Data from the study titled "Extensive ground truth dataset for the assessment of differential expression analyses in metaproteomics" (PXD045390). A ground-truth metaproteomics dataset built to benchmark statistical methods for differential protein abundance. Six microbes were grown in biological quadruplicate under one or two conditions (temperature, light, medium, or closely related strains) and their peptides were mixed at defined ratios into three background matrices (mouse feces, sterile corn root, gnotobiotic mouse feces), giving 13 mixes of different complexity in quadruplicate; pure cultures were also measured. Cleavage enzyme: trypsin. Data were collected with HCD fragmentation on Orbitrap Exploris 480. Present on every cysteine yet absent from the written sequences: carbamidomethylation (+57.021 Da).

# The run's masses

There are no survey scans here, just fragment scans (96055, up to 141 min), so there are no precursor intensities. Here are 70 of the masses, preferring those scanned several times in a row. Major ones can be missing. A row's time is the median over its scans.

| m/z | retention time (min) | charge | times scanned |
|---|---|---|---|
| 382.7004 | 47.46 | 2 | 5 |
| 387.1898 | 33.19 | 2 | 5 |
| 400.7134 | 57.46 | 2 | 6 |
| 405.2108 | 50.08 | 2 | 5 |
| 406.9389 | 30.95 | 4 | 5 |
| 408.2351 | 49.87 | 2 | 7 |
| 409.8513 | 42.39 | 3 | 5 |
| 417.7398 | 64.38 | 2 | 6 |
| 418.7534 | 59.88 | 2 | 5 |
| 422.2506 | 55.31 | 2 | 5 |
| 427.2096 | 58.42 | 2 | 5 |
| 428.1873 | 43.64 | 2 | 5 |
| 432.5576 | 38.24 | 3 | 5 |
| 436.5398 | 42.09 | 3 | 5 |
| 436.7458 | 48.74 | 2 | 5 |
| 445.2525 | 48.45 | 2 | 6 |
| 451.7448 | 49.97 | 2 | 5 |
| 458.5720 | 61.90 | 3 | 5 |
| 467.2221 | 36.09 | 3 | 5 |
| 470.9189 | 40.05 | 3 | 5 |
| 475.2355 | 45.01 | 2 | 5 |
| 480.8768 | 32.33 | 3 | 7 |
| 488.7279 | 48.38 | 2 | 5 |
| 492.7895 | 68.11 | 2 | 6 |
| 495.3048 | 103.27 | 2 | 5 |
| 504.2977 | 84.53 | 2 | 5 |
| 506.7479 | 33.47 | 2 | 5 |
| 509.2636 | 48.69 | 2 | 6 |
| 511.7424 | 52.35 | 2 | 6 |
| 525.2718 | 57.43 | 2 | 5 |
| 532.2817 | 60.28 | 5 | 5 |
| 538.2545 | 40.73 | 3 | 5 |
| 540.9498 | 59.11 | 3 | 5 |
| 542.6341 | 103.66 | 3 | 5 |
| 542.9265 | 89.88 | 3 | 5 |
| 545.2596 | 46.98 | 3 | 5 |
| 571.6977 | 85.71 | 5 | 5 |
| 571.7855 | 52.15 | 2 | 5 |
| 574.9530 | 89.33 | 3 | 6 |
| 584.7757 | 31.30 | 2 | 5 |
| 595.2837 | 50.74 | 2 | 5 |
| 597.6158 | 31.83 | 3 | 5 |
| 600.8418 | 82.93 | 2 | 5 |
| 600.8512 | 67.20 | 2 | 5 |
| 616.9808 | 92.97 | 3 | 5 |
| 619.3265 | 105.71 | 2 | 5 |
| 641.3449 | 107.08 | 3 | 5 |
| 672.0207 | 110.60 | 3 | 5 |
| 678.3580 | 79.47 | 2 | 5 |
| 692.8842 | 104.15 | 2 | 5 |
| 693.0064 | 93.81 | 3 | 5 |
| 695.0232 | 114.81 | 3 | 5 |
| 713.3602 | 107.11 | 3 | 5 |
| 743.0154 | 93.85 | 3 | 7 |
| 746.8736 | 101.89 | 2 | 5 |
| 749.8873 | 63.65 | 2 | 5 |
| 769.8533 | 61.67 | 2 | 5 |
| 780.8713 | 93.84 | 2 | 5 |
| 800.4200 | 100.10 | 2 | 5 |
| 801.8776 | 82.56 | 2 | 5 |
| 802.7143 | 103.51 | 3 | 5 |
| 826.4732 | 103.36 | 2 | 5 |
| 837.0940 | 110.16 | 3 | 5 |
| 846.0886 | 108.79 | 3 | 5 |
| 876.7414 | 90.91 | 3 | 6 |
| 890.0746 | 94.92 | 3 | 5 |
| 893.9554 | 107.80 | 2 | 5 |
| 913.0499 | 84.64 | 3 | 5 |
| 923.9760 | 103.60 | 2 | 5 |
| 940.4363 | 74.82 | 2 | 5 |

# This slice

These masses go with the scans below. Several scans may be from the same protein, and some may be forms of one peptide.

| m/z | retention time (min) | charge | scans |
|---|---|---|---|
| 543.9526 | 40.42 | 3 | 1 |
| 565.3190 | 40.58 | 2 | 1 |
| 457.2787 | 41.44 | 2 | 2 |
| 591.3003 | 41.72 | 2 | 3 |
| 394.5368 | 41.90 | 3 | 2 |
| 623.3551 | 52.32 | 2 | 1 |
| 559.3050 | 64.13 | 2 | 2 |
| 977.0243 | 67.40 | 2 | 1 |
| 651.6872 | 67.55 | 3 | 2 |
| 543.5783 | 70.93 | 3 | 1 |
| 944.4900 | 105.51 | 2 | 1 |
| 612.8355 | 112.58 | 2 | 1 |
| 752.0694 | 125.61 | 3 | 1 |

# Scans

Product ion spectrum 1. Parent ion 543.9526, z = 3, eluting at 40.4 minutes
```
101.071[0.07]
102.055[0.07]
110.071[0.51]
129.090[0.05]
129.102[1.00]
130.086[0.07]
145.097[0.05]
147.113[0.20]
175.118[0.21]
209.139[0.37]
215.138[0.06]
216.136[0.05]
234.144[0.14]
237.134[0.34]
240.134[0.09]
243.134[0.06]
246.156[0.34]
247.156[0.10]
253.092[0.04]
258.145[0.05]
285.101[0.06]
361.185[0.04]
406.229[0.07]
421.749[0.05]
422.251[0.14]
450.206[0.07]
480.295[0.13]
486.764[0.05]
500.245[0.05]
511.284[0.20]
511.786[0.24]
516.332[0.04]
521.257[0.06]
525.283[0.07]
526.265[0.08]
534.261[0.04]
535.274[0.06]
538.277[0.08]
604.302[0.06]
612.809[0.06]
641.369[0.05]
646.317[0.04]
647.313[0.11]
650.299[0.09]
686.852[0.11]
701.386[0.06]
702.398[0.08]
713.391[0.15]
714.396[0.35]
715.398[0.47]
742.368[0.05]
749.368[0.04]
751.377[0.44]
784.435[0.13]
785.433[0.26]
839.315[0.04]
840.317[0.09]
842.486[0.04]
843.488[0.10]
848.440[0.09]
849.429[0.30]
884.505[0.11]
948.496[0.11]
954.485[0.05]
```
Fragment annotation: 147.113 y1; 234.144 y2; 406.229 y4; 521.257 y5; 650.299 y6; 749.368 y7; 686.852 y12++; 751.377 y13++; 258.145 b2; 612.809 b10++; 742.368 b13++; 129.102 y1-H2O; 130.086 y1-NH3; 216.136 y2-H2O; 535.274 y10-H2O++; 240.134 b2-H2O; 525.283 b4-H2O; 526.265 b4-NH3; 604.302 b10-NH3++; 538.277 precursor-NH3+++; 101.071 imm. Q; 102.055 imm. E
Leading candidate: KEERPQLVEDATSK
Probability: 0.99
Not ruled out: none close
From: ATP-binding component of ABC transporter (RL1576, Q1MIY9, Rhizobium johnstonii)

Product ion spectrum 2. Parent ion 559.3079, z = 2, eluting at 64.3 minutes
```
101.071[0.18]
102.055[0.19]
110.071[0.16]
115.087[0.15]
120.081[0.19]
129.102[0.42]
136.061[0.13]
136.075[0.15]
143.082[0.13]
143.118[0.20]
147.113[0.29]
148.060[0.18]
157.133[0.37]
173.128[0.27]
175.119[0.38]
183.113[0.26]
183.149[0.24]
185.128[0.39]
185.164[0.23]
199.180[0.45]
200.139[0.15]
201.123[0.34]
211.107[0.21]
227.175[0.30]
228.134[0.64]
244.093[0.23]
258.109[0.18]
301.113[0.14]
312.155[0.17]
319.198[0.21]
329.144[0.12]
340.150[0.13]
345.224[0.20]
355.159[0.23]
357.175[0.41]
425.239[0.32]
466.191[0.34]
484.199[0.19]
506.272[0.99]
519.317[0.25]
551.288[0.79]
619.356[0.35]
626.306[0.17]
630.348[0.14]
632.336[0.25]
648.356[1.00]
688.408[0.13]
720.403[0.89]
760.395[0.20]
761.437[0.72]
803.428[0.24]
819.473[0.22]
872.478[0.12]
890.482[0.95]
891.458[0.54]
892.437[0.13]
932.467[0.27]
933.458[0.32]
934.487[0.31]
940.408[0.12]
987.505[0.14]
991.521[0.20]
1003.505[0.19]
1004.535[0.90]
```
Fragment annotation: 147.113 y1; 319.198 y3; 519.317 y5; 648.356 y6; 761.437 y7; 890.482 y8; 1004.535 y9; 228.134 b2; 357.175 b3; 129.102 y1-H2O; 201.123 y2-NH3; 630.348 y6-H2O; 872.478 y8-H2O; 987.505 y9-NH3; 211.107 b2-NH3; 340.150 b3-NH3; 200.139 a2; 102.055 imm. E
Leading candidate: INEIESLTAK
Probability: 0.99
Not ruled out: none close
From: ATP-binding component of ABC transporter (RL1576, Q1MIY9, Rhizobium johnstonii)
Likely also present: QGDVTLPAYR (2+, m/z 560.29): 175.119 y1; 301.113 b3; 506.272 y4; 619.356 y5; 720.403 y6; 819.473 y7; 991.521 y9

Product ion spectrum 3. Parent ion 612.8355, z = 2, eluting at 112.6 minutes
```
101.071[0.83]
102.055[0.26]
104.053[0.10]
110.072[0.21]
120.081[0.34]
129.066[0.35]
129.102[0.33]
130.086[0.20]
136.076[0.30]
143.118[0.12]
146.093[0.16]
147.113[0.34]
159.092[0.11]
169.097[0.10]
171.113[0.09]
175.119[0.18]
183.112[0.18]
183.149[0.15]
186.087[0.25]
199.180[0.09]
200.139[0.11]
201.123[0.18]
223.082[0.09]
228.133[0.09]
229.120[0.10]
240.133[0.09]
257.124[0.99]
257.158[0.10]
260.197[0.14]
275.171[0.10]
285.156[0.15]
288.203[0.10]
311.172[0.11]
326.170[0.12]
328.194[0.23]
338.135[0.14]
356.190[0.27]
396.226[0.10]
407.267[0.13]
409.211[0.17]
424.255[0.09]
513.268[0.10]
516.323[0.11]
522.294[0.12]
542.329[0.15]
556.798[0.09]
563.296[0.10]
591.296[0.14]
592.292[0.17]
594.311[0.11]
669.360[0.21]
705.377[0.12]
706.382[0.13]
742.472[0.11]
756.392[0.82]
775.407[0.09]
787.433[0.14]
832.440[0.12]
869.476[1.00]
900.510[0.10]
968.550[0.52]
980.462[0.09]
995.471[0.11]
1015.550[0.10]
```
Fragment annotation: 147.113 y1; 260.197 y2; 407.267 y3; 522.294 y4; 669.360 y5; 756.392 y6; 869.476 y7; 968.550 y8; 129.066 b2; 257.124 b3; 356.190 b4; 129.102 y1-H2O; 130.086 y1-NH3; 101.071 a2; 183.112 LS-H2O internal; 186.087 GQ internal; 200.139 QV-CO internal; 201.123 LS internal; 228.133 QV internal; 285.156 GQV internal; 120.081 imm. F
Leading candidate: AGQVLSFDFLK
Probability: 0.99
Not ruled out: none close
From: Urea amidolyase related protein (pRL120150, Q1M4V5, Rhizobium johnstonii)

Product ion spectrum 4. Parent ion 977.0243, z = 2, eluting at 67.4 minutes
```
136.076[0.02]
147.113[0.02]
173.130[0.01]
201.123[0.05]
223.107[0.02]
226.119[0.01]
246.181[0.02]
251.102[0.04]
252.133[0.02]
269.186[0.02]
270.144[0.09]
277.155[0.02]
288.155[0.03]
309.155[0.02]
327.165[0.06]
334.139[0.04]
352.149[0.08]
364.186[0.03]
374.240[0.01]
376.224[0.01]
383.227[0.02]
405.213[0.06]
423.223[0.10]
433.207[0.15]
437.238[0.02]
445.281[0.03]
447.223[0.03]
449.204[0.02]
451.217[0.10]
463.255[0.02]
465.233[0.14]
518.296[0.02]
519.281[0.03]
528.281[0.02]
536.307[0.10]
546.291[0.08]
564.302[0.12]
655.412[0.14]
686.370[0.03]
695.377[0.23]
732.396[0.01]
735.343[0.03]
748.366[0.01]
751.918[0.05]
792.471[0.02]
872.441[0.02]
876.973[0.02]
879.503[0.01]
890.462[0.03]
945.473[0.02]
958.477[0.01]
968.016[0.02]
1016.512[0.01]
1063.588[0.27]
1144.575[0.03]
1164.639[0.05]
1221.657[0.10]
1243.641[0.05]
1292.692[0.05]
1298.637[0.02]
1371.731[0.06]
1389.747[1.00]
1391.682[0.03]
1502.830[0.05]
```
Fragment annotation: 147.113 y1; 246.181 y2; 374.240 y3; 655.412 y6; 792.471 y7; 879.503 y8; 1063.588 y10; 1164.639 y11; 1221.657 y12; 1292.692 y13; 1389.747 y14; 695.377 y14++; 1502.830 y15; 751.918 y15++; 876.973 y17++; 201.123 b2; 288.155 b3; 451.217 b4; 564.302 b5; 732.396 b7; 890.462 b9; 1298.637 b13; 1371.731 y14-H2O; 686.370 y14-H2O++; 270.144 b3-H2O; 433.207 b4-H2O; 546.291 b5-H2O; 173.130 a2; 423.223 a4; 536.307 a5; 968.016 precursor-H2O++; 223.107 SY-CO internal; 226.119 PAG internal; 251.102 SY internal; 277.155 YL internal; 327.165 PAGT internal; 334.139 TSY-H2O internal; 352.149 TSY internal; 364.186 SYL internal; 465.233 TSYL internal; 136.076 imm. Y
Leading candidate: VTSYLPAGTPSSHPIAQVK
Probability: 0.99
Not ruled out: none close
From: Urease accessory protein UreE (ureE, Q1MCW2, Rhizobium johnstonii)

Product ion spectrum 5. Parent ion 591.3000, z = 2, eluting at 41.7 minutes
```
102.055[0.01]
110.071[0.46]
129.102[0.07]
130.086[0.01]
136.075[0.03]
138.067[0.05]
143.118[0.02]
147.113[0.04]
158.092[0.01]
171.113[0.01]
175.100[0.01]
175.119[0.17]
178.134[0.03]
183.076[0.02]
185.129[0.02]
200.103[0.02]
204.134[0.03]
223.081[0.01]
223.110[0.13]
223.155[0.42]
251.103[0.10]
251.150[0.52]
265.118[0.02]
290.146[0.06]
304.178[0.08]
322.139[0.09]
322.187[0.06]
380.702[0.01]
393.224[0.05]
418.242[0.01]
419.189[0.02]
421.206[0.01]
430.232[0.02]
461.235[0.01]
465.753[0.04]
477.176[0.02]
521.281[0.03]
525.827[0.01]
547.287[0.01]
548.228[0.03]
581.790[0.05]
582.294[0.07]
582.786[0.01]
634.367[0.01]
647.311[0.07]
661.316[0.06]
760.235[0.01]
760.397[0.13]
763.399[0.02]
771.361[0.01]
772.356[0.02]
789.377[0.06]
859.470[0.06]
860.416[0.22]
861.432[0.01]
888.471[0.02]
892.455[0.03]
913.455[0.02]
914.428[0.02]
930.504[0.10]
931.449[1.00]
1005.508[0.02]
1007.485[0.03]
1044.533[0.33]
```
Fragment annotation: 175.119 y1; 290.146 y2; 419.189 y3; 548.228 y4; 661.316 y5; 789.377 y6; 860.416 y7; 931.449 y8; 1044.533 y9; 251.150 b2; 322.187 b3; 393.224 b4; 521.281 b5; 634.367 b6; 892.455 b8; 1007.485 b9; 158.092 y1-NH3; 771.361 y6-H2O; 914.428 y8-NH3; 304.178 b3-H2O; 223.155 a2; 582.294 precursor-H2O++; 582.786 precursor-NH3++; 185.129 LA internal; 200.103 AQ internal; 102.055 imm. E; 110.071 imm. H
Leading candidate: HLAAQIEEDR
Probability: 0.99
Not ruled out: none close
From: Urease accessory protein UreE (ureE, Q1MCW2, Rhizobium johnstonii)

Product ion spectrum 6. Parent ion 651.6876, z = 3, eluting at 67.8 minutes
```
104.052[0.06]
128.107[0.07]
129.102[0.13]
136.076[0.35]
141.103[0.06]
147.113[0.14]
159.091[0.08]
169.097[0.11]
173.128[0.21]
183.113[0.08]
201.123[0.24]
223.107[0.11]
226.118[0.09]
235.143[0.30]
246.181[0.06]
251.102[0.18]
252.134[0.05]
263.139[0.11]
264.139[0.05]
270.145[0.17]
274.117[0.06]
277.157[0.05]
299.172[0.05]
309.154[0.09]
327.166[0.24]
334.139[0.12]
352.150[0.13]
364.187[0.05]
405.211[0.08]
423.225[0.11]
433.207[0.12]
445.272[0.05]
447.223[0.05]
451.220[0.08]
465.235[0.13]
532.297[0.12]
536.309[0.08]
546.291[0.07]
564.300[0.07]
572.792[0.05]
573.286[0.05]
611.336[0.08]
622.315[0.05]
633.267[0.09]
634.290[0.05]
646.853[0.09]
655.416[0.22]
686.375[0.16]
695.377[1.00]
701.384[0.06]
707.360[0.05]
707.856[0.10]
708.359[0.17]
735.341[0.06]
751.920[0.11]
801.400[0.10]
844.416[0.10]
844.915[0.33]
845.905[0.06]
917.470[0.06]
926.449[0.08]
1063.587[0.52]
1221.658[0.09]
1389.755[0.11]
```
The same neutral mass as scan 4, at another charge and at about the same time. The peaks in common include scan 4's y1, y2, y6, y10, y12, y14, y14++ and y15++.
Fragment annotation: 147.113 y1; 246.181 y2; 445.272 y4; 655.416 y6; 1063.587 y10; 532.297 y10++; 1221.658 y12; 611.336 y12++; 646.853 y13++; 1389.755 y14; 695.377 y14++; 751.920 y15++; 201.123 b2; 451.220 b4; 564.300 b5; 129.102 y1-H2O; 686.375 y14-H2O++; 183.113 b2-H2O; 270.145 b3-H2O; 433.207 b4-H2O; 546.291 b5-H2O; 173.128 a2; 423.225 a4; 536.309 a5; 141.103 PA-CO internal; 169.097 PA internal; 223.107 SY-CO internal; 226.118 PAG internal; 251.102 SY internal; 277.157 YL internal; 299.172 AQV internal; 327.166 PAGT internal; 334.139 TSY-H2O internal; 352.150 TSY internal; 364.187 SYL internal; 465.235 TSYL internal; 136.076 imm. Y
Leading candidate: VTSYLPAGTPSSHPIAQVK
Probability: 0.99
Not ruled out: none close
From: Urease accessory protein UreE (ureE, Q1MCW2, Rhizobium johnstonii)

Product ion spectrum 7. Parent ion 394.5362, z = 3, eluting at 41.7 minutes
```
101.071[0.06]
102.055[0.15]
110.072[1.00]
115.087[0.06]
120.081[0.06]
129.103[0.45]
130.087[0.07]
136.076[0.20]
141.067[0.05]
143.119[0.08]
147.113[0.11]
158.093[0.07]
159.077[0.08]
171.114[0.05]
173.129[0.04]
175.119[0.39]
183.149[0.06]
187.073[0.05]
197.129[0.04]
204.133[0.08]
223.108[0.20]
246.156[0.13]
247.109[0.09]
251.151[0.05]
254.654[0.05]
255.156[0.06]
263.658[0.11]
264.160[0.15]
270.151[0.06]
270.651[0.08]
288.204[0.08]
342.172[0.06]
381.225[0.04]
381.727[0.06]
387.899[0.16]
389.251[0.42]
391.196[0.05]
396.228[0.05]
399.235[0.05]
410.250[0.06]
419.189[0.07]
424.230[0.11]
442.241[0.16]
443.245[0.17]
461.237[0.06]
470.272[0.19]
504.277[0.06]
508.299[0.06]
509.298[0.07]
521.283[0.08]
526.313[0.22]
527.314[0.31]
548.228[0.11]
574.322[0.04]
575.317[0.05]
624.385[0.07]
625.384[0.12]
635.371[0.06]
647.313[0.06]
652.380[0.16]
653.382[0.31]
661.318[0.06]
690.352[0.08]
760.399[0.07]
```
Same neutral mass as scan 5, at another charge and at about the same time. The peaks in common include that scan's b2, b5, y1, y3, y4 and y5.
Fragment annotation: 175.119 y1; 419.189 y3; 548.228 y4; 661.318 y5; 251.151 b2; 521.283 b5; 158.093 y1-NH3; 101.071 imm. Q; 102.055 imm. E; 110.072 imm. H
Leading candidate: HLAAQIEEDR
Probability: 0.95
Not ruled out: none close
From: Urease accessory protein UreE (ureE, Q1MCW2, Rhizobium johnstonii)
Likely also present: EGRVPLHTLR (3+, m/z 393.23): 187.073 b2; 288.204 y2; 389.251 y3; 442.241 b4; 526.313 y4; 652.380 b6

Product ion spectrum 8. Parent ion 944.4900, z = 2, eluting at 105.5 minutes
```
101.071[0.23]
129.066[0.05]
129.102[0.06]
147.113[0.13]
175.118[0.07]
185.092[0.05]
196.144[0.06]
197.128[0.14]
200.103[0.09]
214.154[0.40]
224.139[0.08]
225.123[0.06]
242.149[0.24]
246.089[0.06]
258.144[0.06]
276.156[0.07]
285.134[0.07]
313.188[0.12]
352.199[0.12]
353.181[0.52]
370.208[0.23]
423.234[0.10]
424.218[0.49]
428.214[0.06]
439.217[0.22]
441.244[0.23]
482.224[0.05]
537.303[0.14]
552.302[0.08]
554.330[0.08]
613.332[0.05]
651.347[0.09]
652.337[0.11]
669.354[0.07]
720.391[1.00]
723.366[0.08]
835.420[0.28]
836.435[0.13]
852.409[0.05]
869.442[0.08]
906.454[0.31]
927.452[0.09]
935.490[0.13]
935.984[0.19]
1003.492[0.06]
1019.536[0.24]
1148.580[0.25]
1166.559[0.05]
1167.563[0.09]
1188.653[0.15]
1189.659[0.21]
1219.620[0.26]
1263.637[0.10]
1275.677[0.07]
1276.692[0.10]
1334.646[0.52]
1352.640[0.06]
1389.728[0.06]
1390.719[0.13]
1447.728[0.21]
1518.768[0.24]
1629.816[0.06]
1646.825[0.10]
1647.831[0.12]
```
Fragment annotation: 147.113 y1; 276.156 y2; 439.217 y3; 552.302 y4; 720.391 y6; 835.420 y7; 906.454 y8; 1019.536 y9; 1148.580 y10; 1219.620 y11; 1334.646 y12; 1447.728 y13; 1518.768 y14; 1646.825 y15; 242.149 b2; 370.208 b3; 441.244 b4; 554.330 b5; 669.354 b6; 869.442 b8; 129.102 y1-H2O; 258.144 y2-H2O; 224.139 b2-H2O; 225.123 b2-NH3; 352.199 b3-H2O; 353.181 b3-NH3; 423.234 b4-H2O; 424.218 b4-NH3; 537.303 b5-NH3; 651.347 b6-H2O; 723.366 b7-NH3; 852.409 b8-NH3; 101.071 a1; 214.154 a2; 935.490 precursor-H2O++; 200.103 QA internal; 313.188 IQA internal; 428.214 QALD internal; 935.984 precursor-H2O++ 13C; 1647.831 y15 13C
Leading candidate: QIQALDAELADPALYEK
Probability: 0.99
Not ruled out: none close
From: ATP-binding component of ABC transporter (RL1576, Q1MIY9, Rhizobium johnstonii)

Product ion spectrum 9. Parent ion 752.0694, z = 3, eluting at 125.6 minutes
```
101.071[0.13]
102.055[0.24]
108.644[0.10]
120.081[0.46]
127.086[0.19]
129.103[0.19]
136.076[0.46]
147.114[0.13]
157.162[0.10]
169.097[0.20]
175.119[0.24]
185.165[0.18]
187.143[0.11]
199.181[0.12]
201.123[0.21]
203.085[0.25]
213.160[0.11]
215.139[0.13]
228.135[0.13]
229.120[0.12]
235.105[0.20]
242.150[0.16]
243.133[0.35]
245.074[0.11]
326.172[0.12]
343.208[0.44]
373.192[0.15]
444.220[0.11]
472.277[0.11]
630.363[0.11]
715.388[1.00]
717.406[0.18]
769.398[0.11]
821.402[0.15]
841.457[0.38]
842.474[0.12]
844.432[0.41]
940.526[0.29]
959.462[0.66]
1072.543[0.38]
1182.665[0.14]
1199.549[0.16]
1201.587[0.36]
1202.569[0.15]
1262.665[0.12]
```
Fragment annotation: 175.119 y1; 343.208 y3; 715.388 y6; 844.432 y7; 959.462 y8; 1072.543 y9; 1201.587 y10; 203.085 b2; 841.457 b9; 940.526 b10; 1182.665 b12; 169.097 PA internal; 185.165 VL-CO internal; 201.123 ID-CO internal; 213.160 VL internal; 215.139 LE-CO internal; 228.135 GLG internal; 229.120 ID internal; 242.150 LQ internal; 243.133 LE internal; 245.074 DE internal; 373.192 MLQ internal; 101.071 imm. Q; 102.055 imm. E; 120.081 imm. F
Leading candidate: AMLQGLGAVVLEIDEPFQPAR
Probability: 0.99
Not ruled out: none close
From: Urease accessory protein UreE (ureE, Q1MCW2, Rhizobium johnstonii)

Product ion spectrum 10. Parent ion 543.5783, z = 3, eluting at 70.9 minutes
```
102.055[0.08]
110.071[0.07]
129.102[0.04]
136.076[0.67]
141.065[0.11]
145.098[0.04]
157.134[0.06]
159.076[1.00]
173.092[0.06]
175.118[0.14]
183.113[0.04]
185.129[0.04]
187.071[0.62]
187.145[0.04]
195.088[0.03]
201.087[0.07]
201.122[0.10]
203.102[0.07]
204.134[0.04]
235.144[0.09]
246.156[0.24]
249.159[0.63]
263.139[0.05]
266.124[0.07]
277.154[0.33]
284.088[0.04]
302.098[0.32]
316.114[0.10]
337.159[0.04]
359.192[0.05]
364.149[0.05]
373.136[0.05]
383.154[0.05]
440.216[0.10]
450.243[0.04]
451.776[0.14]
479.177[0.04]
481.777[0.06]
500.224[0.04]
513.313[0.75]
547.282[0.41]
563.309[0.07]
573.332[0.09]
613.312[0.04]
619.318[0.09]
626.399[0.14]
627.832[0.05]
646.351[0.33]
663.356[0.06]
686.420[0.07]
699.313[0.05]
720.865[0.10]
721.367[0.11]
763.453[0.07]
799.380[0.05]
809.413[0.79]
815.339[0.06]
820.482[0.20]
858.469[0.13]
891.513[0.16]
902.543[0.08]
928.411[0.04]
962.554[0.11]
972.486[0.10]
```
Fragment annotation: none
Leading candidate: no peptide assigned
Part of the spectrum fits: DADAEYAAGHIPGAIR (3+, m/z 542.93): 175.118 y1; 187.071 b2; 302.098 b3; 373.136 b4; 513.313 y5; 626.399 y6; 763.453 y7; 820.482 y8; 891.513 y9; 962.554 y10

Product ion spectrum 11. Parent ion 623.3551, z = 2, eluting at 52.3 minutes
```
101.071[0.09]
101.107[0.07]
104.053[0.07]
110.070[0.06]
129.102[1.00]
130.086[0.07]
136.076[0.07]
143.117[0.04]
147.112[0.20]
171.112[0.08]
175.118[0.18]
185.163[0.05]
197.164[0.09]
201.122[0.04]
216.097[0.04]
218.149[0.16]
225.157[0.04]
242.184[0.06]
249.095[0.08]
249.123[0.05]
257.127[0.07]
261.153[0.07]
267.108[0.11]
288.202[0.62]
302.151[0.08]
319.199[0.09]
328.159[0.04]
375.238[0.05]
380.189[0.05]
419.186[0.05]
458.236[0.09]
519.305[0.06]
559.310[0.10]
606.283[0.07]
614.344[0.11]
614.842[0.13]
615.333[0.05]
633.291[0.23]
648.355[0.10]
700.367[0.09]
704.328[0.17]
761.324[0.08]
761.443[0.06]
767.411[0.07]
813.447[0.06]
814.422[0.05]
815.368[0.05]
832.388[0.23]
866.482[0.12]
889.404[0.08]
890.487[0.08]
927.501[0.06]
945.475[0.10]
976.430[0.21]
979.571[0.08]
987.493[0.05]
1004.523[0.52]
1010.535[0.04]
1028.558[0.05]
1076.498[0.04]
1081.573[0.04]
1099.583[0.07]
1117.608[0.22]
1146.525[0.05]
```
Compared with scan 2, this peptide measures about 128.09 Da heavier. The peaks in common include that scan's y1, y3, y5, y6, y7, y8 and y9.
Fragment annotation: 147.112 y1; 218.149 y2; 319.199 y3; 519.305 y5; 648.355 y6; 761.443 y7; 890.487 y8; 1004.523 y9; 1117.608 y10; 559.310 y10++; 242.184 b2; 814.422 b7; 927.501 b8; 1028.558 b9; 1099.583 b10; 129.102 y1-H2O; 130.086 y1-NH3; 201.122 y2-NH3; 987.493 y9-NH3; 225.157 b2-NH3; 1010.535 b9-H2O; 1081.573 b10-H2O; 101.107 a1; 614.344 precursor-H2O++; 614.842 precursor-NH3++
Leading candidate: KINEIESLTAK
Probability: 0.99
Not ruled out: none close
From: ATP-binding component of ABC transporter (RL1576, Q1MIY9, Rhizobium johnstonii)
Likely also present: EHIVNLDHLR (2+, m/z 623.34): 175.118 y1; 267.108 b2; 288.202 y2; 380.189 b3; 767.411 y6; 866.482 y7; 979.571 y8

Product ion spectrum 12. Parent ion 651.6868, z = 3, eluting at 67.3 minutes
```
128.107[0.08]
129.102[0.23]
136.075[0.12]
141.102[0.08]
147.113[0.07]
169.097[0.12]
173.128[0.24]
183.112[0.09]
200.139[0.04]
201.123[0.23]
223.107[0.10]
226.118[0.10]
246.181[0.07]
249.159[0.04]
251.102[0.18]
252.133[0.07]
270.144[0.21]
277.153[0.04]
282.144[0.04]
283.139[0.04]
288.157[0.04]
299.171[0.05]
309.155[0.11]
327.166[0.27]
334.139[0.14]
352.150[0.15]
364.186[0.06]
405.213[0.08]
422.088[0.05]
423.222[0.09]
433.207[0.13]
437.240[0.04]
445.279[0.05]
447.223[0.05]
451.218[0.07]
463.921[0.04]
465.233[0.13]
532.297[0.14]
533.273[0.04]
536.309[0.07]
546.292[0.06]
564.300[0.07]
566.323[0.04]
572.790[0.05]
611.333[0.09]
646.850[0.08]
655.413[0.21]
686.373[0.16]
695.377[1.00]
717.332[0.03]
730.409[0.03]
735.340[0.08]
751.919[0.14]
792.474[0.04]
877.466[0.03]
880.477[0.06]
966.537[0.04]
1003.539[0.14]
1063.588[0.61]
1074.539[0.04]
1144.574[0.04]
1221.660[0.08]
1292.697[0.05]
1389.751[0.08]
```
The same precursor as scan 6 and at about the same time. The peaks in common include scan 6's y10, y10++, y12, y12++, y13++, y14, y14++ and y15++.
Fragment annotation: 147.113 y1; 246.181 y2; 445.279 y4; 655.413 y6; 792.474 y7; 966.537 y9; 1063.588 y10; 532.297 y10++; 1221.660 y12; 611.333 y12++; 1292.697 y13; 646.850 y13++; 1389.751 y14; 695.377 y14++; 751.919 y15++; 201.123 b2; 288.157 b3; 451.218 b4; 564.300 b5; 1074.539 b11; 129.102 y1-H2O; 686.373 y14-H2O++; 183.112 b2-H2O; 270.144 b3-H2O; 433.207 b4-H2O; 546.292 b5-H2O; 173.128 a2; 423.222 a4; 536.309 a5; 141.102 PA-CO internal; 169.097 PA internal; 223.107 SY-CO internal; 226.118 PAG internal; 249.159 YL-CO internal; 251.102 SY internal; 277.153 YL internal; 299.171 AQV internal; 327.166 PAGT internal; 334.139 TSY-H2O internal; 352.150 TSY internal; 364.186 SYL internal; 465.233 TSYL internal; 136.075 imm. Y
Leading candidate: VTSYLPAGTPSSHPIAQVK
Probability: 0.99
Not ruled out: none close
From: Urease accessory protein UreE (ureE, Q1MCW2, Rhizobium johnstonii)

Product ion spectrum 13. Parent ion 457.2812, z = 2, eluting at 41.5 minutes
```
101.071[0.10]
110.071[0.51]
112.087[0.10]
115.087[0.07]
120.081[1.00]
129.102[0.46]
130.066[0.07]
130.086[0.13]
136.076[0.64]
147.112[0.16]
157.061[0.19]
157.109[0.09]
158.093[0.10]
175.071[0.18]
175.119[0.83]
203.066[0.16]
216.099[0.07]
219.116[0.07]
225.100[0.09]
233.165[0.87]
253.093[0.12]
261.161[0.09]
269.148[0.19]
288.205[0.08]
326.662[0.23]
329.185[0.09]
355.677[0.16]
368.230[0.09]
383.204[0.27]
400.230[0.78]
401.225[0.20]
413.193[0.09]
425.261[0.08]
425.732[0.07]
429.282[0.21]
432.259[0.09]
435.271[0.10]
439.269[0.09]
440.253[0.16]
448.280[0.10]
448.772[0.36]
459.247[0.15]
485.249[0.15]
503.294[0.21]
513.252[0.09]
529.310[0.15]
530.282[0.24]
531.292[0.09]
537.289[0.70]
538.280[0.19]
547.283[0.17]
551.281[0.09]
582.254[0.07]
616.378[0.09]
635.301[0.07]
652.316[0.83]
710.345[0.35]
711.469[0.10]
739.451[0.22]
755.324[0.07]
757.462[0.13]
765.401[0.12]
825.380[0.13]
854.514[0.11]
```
Fragment annotation: 175.119 y1; 288.205 y2; 757.462 y7; 529.310 b5; 739.451 b7; 157.109 y1-H2O; 158.093 y1-NH3; 368.230 y3-NH3; 448.280 precursor-H2O++; 448.772 precursor-NH3++; 112.087 imm. R-NH3
Leading candidate: RASLTPLR
Probability: 0.65
Not ruled out: RIASTPLR (0.05); another sequence or form (0.30)
Another sequence also explains some of the peaks.
From: ATP-binding component of ABC transporter (RL1576, Q1MIY9, Rhizobium johnstonii), if the peptide is right

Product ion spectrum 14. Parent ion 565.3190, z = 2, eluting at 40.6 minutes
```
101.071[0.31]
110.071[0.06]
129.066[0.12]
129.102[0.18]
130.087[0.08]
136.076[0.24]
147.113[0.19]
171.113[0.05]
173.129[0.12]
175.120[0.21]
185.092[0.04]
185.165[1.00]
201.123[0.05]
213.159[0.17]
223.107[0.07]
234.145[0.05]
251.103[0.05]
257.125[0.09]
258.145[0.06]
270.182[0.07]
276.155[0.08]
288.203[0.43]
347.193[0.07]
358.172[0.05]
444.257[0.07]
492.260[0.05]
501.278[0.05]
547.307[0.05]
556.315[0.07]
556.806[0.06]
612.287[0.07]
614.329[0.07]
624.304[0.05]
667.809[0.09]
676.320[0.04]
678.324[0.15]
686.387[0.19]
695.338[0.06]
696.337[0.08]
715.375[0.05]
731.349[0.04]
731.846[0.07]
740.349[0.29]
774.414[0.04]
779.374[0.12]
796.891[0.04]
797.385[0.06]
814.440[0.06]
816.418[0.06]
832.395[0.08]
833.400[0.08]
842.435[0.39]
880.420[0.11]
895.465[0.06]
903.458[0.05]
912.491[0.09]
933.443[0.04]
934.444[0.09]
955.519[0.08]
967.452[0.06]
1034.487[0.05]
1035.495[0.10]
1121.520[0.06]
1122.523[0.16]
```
Fragment annotation: none
Leading candidate: unassigned
Part of the spectrum fits: VIGAQTSTTHANYAEK (3+, m/z 564.28): 147.113 y1; 213.159 b2; 270.182 b3; 276.155 y2; 347.193 y3; 695.338 y6; 832.395 y7; 933.443 y8; 1034.487 y9; 1121.520 y10

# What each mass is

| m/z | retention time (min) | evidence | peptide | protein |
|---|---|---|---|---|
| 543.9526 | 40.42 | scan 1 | KEERPQLVEDATSK | ATP-binding component of ABC transporter (Q1MIY9) |
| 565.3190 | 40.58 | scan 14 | unassigned | - |
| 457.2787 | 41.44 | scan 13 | RASLTPLR (uncertain) | ATP-binding component of ABC transporter (Q1MIY9), if the peptide is right |
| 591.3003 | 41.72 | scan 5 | HLAAQIEEDR | ureE |
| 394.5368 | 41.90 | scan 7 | HLAAQIEEDR | ureE |
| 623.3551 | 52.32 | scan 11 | KINEIESLTAK | ATP-binding component of ABC transporter (Q1MIY9) |
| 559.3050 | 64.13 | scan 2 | INEIESLTAK | ATP-binding component of ABC transporter (Q1MIY9) |
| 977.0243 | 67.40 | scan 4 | VTSYLPAGTPSSHPIAQVK | ureE |
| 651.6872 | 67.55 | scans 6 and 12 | VTSYLPAGTPSSHPIAQVK | ureE |
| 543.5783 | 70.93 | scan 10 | unassigned | - |
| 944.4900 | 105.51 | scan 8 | QIQALDAELADPALYEK | ATP-binding component of ABC transporter (Q1MIY9) |
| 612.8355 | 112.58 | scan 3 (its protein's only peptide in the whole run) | AGQVLSFDFLK | Urea amidolyase related protein (Q1M4V5) (rests on one peptide) |
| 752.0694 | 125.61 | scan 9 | AMLQGLGAVVLEIDEPFQPAR | ureE |

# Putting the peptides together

- Scans 1, 2, 8 and 11: 4 peptides of ATP-binding component of ABC transporter (RL1576, Q1MIY9, Rhizobium johnstonii). These scans cover residues 525-538, 558-568 and 572-588 of its 627 residues. Scan 13 may belong here too.
- Scans 4, 5, 6, 7, 9 and 12: 3 peptides of Urease accessory protein UreE (ureE, Q1MCW2, Rhizobium johnstonii). These scans cover residues 4-22, 98-107 and 118-138 of its 198 residues.